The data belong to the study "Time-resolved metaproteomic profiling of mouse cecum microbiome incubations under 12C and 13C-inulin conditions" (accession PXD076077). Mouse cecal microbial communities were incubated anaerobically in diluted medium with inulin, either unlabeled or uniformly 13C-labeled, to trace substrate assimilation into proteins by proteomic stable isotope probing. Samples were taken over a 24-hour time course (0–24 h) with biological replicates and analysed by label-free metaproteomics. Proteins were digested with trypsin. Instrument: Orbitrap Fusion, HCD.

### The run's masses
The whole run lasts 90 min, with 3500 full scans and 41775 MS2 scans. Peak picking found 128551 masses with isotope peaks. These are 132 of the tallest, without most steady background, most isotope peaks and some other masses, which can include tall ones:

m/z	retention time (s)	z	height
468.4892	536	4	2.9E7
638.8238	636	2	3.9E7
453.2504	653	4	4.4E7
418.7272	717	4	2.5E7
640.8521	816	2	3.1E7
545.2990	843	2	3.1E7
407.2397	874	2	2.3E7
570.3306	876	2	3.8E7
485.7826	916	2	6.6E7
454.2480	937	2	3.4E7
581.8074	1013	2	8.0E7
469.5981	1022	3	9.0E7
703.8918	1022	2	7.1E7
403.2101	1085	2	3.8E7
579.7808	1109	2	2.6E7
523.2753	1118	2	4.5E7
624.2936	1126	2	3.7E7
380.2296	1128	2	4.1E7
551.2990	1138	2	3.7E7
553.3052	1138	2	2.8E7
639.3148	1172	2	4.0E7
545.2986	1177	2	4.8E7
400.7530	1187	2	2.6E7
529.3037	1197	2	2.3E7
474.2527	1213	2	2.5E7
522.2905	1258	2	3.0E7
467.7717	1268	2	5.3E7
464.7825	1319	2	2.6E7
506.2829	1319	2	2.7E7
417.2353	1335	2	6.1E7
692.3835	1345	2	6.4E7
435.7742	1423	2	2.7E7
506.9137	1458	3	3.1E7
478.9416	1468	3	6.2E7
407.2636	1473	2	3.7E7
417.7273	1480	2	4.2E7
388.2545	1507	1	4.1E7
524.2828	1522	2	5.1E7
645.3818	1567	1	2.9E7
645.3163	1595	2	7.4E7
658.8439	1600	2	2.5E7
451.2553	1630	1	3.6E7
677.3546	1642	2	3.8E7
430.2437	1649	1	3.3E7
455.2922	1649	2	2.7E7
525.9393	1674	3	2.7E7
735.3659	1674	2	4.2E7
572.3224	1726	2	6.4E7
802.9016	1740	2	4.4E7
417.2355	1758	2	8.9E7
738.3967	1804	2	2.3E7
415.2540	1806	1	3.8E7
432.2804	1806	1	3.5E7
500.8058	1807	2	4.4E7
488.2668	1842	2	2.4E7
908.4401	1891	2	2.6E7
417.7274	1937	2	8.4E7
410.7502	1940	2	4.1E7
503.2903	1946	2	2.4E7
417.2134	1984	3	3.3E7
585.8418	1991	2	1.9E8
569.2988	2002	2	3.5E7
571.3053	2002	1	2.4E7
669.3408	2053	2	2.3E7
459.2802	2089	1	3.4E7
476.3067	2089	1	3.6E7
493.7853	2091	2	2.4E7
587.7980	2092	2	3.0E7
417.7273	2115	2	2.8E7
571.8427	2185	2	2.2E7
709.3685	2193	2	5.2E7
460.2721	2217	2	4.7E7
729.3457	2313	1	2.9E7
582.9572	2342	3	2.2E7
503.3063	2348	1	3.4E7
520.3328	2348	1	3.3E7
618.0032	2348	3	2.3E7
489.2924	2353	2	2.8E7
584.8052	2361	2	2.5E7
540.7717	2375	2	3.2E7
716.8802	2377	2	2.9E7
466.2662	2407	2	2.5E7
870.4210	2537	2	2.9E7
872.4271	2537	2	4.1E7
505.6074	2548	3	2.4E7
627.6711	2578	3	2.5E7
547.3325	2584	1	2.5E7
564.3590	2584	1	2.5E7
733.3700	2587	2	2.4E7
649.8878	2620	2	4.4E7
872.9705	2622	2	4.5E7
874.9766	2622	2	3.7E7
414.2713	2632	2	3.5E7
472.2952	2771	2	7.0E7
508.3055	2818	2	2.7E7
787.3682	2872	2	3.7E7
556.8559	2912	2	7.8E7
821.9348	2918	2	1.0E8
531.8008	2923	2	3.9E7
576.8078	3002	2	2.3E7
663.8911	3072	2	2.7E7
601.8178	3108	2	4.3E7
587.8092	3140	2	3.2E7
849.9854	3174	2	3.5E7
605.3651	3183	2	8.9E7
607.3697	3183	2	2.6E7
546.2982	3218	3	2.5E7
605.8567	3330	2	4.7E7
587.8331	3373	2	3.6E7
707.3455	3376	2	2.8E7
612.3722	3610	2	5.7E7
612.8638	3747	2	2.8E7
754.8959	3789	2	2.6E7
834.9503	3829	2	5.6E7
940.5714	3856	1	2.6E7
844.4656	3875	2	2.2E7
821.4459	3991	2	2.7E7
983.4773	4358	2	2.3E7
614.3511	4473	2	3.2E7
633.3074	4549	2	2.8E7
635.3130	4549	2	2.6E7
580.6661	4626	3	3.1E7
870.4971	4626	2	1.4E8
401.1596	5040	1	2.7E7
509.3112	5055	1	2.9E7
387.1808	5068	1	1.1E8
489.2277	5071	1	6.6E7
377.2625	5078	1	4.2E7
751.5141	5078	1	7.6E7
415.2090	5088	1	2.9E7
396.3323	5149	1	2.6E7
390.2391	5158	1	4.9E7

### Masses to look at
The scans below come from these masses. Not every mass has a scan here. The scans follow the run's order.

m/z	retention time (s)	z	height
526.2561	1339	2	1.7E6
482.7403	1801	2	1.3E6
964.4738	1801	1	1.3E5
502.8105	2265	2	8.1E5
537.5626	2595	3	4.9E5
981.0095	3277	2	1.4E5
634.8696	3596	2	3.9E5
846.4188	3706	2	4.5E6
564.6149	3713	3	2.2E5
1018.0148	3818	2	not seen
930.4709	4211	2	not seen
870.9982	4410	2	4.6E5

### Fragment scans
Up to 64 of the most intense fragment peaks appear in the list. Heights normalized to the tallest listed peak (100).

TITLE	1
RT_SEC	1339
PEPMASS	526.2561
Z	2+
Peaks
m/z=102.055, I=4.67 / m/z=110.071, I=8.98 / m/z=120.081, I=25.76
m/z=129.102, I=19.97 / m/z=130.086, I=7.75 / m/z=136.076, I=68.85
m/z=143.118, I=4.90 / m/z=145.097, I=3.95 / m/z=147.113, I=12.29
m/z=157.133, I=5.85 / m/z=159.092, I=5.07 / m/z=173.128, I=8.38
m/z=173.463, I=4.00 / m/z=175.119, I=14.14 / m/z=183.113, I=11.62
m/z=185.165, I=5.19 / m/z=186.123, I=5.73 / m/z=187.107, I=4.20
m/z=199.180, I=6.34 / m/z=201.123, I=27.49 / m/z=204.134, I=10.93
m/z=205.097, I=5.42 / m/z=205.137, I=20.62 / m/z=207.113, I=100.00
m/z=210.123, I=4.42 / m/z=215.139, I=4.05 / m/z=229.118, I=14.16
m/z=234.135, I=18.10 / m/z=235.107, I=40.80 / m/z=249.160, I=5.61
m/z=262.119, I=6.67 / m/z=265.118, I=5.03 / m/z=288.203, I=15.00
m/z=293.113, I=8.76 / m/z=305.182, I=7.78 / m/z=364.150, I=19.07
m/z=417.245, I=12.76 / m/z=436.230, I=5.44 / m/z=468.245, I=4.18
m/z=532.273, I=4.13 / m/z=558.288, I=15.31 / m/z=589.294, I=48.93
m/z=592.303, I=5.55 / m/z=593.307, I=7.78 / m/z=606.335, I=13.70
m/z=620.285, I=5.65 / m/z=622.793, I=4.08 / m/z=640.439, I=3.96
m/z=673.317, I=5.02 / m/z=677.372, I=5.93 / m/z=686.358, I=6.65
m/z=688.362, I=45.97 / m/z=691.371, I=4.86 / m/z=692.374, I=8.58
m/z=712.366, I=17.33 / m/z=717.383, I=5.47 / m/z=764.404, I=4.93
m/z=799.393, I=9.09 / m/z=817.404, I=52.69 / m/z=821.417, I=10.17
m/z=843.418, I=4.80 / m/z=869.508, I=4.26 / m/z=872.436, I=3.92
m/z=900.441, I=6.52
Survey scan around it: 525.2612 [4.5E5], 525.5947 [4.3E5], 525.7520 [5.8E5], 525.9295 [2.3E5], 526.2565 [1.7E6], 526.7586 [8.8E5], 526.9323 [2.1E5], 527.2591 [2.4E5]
Ranked matches:
- AYEVGDEIR (confidence 99%)
Peak identities:
y1 +R: 175.119
y2 +I: 288.203
y3 +E: 417.245
y4 +D: 532.273
y5 +G: 589.294
y6 +V: 688.362
y7 +E: 817.404
b2 +AY: 235.107
b3 +E: 364.150
y7-18: 799.393
a2: 207.113
int EV-28: 201.123
int EV: 229.118
int YE-28: 265.118
int YE: 293.113
immonium E: 102.055
immonium Y: 136.076

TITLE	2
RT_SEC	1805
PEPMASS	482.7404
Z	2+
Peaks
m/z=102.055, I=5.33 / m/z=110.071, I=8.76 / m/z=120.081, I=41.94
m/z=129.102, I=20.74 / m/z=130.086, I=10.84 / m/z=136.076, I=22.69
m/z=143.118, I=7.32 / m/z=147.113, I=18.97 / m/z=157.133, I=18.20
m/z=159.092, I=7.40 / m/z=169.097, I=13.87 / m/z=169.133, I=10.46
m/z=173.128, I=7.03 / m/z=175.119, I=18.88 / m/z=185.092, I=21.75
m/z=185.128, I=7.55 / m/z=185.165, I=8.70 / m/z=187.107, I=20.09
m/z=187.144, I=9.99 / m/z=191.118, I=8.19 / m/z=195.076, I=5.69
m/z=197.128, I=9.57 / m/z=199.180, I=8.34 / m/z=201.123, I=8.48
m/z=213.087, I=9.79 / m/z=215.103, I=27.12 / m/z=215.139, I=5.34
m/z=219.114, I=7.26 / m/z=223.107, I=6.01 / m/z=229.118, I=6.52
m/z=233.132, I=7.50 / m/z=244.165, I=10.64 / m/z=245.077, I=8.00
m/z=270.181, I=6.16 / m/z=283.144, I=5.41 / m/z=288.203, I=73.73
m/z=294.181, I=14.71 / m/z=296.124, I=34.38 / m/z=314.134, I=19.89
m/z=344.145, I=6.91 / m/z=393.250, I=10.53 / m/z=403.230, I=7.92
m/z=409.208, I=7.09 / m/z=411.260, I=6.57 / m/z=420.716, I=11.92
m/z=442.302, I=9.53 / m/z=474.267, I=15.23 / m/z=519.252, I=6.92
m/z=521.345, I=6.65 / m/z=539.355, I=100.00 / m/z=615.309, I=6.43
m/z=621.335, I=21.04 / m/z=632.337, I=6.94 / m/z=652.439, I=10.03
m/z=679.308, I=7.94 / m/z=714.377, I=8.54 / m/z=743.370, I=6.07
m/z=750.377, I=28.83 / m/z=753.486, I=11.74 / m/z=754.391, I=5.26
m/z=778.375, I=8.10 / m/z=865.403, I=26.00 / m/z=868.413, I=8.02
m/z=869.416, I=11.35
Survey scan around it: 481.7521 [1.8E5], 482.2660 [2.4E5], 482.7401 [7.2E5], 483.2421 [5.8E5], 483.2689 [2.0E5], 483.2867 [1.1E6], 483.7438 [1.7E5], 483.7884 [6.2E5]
Ranked matches:
- VDEFADIR (confidence 99%)
Peak identities:
y1 +R: 175.119
y2 +I: 288.203
y3 +D: 403.230
y4 +A: 474.267
y5 +F: 621.335
y6 +E: 750.377
y7 +D: 865.403
b2 +VD: 215.103
b3 +E: 344.145
a2: 187.107
immonium E: 102.055
immonium F: 120.081

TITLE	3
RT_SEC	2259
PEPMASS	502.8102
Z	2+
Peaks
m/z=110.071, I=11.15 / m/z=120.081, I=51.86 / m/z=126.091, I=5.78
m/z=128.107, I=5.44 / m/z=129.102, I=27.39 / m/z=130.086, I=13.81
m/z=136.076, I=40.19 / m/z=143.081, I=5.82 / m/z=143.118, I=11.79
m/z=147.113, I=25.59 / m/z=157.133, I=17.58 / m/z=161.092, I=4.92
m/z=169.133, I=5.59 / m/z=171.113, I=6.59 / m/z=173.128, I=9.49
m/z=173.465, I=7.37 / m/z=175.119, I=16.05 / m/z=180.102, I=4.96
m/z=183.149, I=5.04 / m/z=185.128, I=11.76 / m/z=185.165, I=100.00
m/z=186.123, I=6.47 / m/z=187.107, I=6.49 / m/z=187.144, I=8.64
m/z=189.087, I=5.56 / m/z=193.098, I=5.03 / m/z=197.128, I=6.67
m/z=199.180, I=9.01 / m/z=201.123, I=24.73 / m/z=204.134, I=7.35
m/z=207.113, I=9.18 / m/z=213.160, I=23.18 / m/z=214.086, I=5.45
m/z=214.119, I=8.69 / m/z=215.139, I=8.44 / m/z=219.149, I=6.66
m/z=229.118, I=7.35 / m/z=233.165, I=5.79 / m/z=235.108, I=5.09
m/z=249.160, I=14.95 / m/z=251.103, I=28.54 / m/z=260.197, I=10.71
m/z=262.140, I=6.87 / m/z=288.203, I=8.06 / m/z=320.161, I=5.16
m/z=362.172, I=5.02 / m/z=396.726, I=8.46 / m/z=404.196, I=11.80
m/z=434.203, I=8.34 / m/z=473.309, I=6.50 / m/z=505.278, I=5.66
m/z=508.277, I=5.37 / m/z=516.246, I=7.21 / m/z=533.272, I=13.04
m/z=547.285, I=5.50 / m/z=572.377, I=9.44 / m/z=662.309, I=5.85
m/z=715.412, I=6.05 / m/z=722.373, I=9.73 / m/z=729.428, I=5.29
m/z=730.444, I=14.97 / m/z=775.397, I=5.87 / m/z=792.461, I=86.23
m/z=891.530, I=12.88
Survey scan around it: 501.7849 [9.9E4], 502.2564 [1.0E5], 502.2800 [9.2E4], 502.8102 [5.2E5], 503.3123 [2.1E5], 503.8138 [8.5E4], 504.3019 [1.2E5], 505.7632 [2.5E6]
Ranked matches:
- LVGYVNVIK (confidence 99%)
Peak identities:
y1 +K: 147.113
y2 +I: 260.197
y4 +NV: 473.309
y5 +V: 572.377
y7 +GY: 792.461
y8 +V: 891.530
b2 +LV: 213.160
y1-18: 129.102
y1-17: 130.086
a2: 185.165
int VGY: 320.161
int GYVN: 434.203
immonium Y: 136.076

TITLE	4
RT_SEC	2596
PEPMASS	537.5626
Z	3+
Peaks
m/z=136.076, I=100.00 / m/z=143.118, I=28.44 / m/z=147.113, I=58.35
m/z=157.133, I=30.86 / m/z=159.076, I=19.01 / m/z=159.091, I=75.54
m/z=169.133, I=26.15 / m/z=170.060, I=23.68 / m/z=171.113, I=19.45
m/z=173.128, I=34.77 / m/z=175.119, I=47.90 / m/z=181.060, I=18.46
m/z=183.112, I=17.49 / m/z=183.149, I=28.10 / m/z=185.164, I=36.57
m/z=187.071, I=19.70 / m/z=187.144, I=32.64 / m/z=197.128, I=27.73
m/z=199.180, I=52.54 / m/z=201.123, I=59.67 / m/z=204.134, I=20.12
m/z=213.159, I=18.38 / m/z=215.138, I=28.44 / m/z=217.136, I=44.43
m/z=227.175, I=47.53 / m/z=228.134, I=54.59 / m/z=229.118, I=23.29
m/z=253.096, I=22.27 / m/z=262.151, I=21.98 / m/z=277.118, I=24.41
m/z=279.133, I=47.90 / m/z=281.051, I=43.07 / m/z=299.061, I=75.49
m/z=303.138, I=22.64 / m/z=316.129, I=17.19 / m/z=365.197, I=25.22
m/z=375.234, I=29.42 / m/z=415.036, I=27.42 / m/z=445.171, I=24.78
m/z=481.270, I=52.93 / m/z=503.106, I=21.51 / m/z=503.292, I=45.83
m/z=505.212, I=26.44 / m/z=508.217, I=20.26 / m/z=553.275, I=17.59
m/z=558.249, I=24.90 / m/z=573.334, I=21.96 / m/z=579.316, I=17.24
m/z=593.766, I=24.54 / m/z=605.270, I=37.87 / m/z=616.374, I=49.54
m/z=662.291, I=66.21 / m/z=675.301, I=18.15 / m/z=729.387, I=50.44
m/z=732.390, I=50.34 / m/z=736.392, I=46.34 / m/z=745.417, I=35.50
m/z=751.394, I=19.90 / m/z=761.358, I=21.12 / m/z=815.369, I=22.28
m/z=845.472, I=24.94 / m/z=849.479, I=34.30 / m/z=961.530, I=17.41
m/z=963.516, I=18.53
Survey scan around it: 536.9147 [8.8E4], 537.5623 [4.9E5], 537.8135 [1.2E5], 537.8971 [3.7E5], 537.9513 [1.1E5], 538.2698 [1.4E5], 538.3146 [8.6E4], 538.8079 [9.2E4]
Ranked matches:
- NM(ox)YAYHFDGYWK (confidence 99%)
Peak identities:
y1 +K: 147.113
y4 +GYW: 553.275
y6 +FD: 815.369
y8^2 +YH: 558.249
y9^2 +A: 593.766
y10^2 +Y: 675.301
immonium Y: 136.076
immonium W: 159.091

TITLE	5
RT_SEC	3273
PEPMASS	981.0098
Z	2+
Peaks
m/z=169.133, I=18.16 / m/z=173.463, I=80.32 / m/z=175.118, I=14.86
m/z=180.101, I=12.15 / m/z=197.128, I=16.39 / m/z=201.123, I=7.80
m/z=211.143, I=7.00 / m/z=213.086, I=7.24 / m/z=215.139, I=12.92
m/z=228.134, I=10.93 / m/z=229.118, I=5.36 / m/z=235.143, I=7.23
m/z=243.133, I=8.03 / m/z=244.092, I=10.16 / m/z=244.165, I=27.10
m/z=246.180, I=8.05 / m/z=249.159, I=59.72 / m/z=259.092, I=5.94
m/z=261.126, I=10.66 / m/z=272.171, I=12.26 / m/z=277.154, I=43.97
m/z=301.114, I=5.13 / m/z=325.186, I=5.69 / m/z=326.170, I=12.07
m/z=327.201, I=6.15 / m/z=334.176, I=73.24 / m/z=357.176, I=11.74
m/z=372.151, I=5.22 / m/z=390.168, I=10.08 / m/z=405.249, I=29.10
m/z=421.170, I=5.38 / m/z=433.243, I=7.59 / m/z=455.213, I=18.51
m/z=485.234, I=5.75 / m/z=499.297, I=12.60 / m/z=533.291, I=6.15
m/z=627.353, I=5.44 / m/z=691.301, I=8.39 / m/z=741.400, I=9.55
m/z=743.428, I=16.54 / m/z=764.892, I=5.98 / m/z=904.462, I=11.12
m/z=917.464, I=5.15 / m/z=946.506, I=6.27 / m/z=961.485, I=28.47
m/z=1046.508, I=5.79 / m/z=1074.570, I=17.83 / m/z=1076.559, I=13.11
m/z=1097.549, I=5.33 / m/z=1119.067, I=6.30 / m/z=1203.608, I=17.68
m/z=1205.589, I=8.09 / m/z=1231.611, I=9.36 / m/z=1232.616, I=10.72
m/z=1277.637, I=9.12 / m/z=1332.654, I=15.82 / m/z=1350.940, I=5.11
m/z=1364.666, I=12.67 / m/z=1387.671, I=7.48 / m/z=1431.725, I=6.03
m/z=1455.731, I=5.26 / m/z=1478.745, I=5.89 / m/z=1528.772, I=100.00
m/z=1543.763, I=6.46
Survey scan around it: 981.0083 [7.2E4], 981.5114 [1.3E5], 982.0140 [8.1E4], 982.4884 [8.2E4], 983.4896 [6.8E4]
Ranked matches: none found

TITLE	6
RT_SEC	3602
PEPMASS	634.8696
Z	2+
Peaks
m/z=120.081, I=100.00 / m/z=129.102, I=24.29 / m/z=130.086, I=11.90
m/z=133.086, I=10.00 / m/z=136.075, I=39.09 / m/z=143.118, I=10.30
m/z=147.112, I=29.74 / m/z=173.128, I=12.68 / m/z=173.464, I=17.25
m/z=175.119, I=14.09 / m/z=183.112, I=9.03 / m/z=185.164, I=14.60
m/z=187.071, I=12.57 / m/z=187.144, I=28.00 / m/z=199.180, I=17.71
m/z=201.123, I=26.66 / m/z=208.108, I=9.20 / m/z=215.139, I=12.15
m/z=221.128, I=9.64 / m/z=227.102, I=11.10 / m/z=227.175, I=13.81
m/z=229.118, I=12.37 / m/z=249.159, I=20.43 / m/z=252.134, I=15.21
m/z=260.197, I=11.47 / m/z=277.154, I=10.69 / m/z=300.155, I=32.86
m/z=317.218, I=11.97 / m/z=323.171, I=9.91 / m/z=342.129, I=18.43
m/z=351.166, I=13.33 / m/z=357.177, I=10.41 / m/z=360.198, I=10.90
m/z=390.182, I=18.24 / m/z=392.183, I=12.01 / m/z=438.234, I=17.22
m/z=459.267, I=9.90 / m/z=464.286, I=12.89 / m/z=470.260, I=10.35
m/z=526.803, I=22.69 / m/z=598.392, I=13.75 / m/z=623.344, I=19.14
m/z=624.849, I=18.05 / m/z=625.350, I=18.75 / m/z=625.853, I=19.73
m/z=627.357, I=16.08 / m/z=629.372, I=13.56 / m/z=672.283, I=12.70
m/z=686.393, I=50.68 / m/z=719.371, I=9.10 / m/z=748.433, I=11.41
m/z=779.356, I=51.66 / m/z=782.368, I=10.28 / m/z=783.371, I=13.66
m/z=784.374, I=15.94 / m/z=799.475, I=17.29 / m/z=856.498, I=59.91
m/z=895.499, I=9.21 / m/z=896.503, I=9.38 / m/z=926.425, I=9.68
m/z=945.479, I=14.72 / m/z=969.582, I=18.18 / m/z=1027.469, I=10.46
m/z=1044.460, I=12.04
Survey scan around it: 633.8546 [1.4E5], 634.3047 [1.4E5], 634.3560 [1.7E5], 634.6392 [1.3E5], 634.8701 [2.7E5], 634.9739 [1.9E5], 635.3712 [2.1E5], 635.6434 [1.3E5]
Ranked matches:
- GEILGLGGLVGAGR (confidence 99%)
Peak identities:
y1 +R: 175.119
y4 +GAG: 360.198
y5 +V: 459.267
y7 +GL: 629.372
y8 +G: 686.393
y9 +L: 799.475
y10 +G: 856.498
y11 +L: 969.582
b2 +GE: 187.071
b3 +I: 300.155
b5 +LG: 470.260

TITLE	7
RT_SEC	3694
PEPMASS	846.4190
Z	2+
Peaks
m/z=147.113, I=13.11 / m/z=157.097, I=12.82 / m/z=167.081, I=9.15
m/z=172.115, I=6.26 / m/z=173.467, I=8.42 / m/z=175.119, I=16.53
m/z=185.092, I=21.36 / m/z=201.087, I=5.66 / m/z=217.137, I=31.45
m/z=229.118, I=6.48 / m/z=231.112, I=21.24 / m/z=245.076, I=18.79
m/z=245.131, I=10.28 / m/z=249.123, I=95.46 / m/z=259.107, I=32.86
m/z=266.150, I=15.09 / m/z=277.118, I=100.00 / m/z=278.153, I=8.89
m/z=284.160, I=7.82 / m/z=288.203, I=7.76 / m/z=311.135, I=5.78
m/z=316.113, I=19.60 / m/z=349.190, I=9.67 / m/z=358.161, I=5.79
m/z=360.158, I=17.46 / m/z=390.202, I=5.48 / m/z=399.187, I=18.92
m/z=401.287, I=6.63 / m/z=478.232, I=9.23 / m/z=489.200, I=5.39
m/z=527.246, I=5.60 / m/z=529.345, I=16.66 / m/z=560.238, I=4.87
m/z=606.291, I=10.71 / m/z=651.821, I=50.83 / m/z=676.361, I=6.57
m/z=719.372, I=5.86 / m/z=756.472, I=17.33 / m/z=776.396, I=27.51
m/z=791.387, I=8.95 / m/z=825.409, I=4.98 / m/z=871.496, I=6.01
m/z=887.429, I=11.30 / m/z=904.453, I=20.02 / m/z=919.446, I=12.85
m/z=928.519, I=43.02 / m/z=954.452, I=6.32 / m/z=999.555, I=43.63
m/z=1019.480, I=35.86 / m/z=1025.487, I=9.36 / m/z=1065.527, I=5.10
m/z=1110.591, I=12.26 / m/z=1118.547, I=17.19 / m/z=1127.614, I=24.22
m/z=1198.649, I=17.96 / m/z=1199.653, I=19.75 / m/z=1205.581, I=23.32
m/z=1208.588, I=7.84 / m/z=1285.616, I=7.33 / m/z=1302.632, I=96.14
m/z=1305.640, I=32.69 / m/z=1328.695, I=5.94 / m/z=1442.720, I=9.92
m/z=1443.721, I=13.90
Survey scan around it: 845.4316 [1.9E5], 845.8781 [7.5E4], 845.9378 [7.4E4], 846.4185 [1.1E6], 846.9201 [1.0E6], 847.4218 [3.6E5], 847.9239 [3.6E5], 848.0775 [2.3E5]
Ranked matches:
- EFIPSVDQGLQEAMK (confidence 99%)
Peak identities:
y1 +K: 147.113
y2 +M: 278.153
y3 +A: 349.190
y4 +E: 478.232
y5 +Q: 606.291
y6 +L: 719.372
y7 +G: 776.396
y8 +Q: 904.453
y9 +D: 1019.480
y10 +V: 1118.547
y11 +S: 1205.581
y12 +P: 1302.632
y12^2: 651.821
b2 +EF: 277.118
b3 +I: 390.202
y8-17: 887.429
y12-17: 1285.616
b2-18: 259.107
a2: 249.123
int PS-28: 157.097
int PS-18: 167.081
int PS: 185.092
int EA: 201.087
int PSV-18: 266.150
int PSV: 284.160
int PSVD: 399.187
int PSVDQ: 527.246

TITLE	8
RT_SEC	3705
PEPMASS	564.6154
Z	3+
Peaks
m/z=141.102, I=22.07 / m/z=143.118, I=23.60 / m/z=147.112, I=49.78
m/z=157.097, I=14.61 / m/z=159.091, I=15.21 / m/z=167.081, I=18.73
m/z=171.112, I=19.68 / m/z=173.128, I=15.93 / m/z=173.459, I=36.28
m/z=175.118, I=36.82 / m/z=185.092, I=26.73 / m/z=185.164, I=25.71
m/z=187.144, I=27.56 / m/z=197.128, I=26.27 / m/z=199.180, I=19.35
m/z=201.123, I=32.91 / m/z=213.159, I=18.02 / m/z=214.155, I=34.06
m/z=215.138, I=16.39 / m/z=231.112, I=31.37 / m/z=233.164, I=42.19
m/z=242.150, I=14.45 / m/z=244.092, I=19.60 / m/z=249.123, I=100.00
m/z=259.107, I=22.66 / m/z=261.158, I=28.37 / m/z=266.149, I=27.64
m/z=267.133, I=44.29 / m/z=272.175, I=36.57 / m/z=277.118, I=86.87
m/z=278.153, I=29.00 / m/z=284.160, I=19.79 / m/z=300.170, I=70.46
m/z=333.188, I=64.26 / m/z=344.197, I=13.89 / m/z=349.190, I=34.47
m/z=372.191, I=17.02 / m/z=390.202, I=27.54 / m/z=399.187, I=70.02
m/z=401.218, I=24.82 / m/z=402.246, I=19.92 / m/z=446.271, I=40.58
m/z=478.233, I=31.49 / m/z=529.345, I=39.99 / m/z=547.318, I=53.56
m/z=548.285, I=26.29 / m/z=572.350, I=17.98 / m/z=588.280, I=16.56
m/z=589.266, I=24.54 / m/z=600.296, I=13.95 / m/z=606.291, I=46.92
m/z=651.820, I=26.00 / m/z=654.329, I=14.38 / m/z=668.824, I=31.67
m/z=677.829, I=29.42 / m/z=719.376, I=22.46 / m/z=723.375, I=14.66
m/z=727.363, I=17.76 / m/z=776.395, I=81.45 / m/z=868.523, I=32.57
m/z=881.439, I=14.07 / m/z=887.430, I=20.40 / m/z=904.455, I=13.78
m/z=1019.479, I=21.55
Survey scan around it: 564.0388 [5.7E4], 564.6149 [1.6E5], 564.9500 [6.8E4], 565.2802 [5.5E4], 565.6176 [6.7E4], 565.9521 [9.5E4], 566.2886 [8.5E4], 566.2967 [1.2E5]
The same neutral mass as scan 7, at another charge and at about the same time. Shared peaks include that scan's y3, y4, y5, y6, y7, y8, y9 and y12^2.
Ranked matches:
- EFIPSVDQGLQEAMK (confidence 99%)
Peak identities:
y1 +K: 147.112
y2 +M: 278.153
y3 +A: 349.190
y4 +E: 478.233
y5 +Q: 606.291
y6 +L: 719.376
y7 +G: 776.395
y8 +Q: 904.455
y9 +D: 1019.479
y12^2 +PSV: 651.820
b2 +EF: 277.118
b3 +I: 390.202
y5-18: 588.280
y5-17: 589.266
y8-17: 887.430
b2-18: 259.107
b3-18: 372.191
a2: 249.123
int PSV-18: 266.149
int PSV: 284.160
int PSVD: 399.187

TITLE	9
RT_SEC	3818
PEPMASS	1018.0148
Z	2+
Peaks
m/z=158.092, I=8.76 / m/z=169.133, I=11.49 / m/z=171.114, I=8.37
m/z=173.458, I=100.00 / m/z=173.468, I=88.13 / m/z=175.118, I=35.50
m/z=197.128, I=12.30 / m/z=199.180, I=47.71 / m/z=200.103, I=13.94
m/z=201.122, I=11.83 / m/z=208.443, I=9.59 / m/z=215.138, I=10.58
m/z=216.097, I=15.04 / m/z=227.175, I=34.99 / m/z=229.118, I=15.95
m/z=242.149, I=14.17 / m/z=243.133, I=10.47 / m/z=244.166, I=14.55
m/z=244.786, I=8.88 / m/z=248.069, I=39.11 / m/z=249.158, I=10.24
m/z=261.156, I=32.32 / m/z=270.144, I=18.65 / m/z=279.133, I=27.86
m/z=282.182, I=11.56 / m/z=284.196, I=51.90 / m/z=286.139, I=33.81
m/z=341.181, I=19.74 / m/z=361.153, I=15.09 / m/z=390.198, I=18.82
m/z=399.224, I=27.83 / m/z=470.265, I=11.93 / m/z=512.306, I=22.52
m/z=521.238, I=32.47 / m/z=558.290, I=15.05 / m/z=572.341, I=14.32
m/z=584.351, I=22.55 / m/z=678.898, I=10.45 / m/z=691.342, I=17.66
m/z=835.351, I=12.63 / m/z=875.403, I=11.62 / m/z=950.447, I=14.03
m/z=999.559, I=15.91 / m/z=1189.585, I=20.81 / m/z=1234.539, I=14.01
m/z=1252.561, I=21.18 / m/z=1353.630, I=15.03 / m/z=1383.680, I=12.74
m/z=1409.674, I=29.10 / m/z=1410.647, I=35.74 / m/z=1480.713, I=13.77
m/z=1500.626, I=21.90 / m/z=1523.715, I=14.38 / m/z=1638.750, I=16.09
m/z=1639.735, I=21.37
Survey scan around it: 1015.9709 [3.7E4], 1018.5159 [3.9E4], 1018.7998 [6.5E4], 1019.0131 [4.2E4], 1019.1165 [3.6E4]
Ranked matches:
- IIGIDLGTTNSC(cam)VAVMEGGK (confidence 99%)
Peak identities:
y3 +GGK: 261.156
y4 +E: 390.198
y5 +M: 521.238
y7 +AV: 691.342
y9 +C(cam)V: 950.447
y12 +TNS: 1252.561
y13 +T: 1353.630
y14 +G: 1410.647
y15 +L: 1523.715
y16 +D: 1638.750
b2 +II: 227.175
b3 +G: 284.196
b5 +ID: 512.306
y12-18: 1234.539
a2: 199.180
int GID: 286.139
int IGID: 399.224

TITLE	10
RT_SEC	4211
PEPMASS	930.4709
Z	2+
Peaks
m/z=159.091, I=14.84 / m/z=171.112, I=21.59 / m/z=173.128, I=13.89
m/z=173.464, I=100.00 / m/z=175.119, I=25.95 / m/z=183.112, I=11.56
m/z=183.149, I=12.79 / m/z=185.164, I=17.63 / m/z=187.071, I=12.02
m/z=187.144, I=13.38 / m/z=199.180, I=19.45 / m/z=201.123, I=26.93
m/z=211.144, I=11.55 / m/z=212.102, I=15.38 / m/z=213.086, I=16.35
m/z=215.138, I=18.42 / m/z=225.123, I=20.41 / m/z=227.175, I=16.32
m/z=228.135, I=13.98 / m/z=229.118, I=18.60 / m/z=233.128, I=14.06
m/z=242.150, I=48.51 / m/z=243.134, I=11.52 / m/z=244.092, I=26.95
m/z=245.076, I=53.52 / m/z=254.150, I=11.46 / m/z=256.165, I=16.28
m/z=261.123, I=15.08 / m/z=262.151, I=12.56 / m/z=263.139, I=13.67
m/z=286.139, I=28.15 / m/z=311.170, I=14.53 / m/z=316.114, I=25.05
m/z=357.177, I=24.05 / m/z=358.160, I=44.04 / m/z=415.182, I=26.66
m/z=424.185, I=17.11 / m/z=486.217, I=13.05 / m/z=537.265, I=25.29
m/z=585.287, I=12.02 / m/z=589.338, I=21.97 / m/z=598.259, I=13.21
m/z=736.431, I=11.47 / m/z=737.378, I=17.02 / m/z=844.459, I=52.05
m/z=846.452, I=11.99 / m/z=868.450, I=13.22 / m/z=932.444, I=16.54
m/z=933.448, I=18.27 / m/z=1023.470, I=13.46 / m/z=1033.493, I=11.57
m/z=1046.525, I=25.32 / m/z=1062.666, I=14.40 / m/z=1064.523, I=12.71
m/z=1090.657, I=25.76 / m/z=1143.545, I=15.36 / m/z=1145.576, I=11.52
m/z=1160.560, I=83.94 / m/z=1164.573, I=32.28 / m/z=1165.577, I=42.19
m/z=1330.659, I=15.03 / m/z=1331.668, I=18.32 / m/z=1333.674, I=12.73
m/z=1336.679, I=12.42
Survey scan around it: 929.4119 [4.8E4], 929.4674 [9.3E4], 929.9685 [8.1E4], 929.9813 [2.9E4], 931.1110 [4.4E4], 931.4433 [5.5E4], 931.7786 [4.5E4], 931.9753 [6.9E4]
Ranked matches:
- VADEIGIPYYSINFEK picked at isotope +2 (confidence 99%)
Peak identities:
y4: 537.265
y6 +SI: 737.378
y9 +PYY: 1160.560
y11 +GI: 1330.659
b2 +VA: 171.112
b3 +D: 286.139
b4 +E: 415.182
b6 +IG: 585.287
y11 M+1: 1331.668

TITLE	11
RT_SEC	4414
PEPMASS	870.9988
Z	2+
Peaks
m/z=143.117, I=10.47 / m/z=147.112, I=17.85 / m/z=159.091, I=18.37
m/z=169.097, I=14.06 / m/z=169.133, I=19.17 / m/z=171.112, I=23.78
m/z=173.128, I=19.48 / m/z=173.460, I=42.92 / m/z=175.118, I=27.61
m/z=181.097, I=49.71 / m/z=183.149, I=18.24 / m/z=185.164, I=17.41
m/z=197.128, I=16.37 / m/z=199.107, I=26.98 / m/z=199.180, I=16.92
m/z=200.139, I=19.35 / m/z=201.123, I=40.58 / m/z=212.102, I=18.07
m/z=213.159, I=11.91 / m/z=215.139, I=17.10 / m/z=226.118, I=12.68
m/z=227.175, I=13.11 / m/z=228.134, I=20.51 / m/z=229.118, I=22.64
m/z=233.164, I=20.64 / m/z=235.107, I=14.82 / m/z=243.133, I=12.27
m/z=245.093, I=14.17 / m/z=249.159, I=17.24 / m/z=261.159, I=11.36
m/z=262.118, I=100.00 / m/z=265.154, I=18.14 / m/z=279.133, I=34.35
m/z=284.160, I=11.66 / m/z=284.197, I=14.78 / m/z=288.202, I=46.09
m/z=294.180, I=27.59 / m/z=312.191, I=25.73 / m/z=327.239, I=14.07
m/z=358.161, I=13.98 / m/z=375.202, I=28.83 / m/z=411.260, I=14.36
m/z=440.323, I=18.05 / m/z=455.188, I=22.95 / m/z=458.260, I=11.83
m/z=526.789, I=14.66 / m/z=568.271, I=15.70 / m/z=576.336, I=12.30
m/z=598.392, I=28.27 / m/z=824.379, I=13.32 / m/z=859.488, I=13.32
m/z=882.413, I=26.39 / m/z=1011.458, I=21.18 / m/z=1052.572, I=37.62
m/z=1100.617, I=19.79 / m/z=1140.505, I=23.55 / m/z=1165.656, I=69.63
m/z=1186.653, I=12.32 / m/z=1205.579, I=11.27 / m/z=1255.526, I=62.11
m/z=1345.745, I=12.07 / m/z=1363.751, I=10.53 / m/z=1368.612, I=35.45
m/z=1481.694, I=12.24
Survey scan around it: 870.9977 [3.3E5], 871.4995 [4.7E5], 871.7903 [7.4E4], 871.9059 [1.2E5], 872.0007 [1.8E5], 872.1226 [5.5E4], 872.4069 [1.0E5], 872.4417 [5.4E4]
Ranked matches:
- KVVISAPAGNDLPTIVF (confidence 90%)
Peak identities:
y2 +VF: 265.154
y5 +PTI: 576.336
b3 +KVV: 327.239
b4 +I: 440.323
b6 +SA: 598.392
b11: 1052.572
b11^2: 526.789
b12 +L: 1165.656
b14 +PT: 1363.751
b14-18: 1345.745

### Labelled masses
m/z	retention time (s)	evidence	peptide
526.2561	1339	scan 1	AYEVGDEIR
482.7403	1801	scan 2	VDEFADIR
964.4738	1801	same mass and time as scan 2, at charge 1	VDEFADIR
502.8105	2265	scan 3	LVGYVNVIK
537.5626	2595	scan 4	NM(ox)YAYHFDGYWK
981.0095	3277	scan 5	unknown
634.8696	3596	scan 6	GEILGLGGLVGAGR
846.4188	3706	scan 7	EFIPSVDQGLQEAMK
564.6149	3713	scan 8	EFIPSVDQGLQEAMK
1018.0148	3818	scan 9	IIGIDLGTTNSC(cam)VAVMEGGK
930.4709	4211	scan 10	VADEIGIPYYSINFEK picked at isotope +2
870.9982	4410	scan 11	KVVISAPAGNDLPTIVF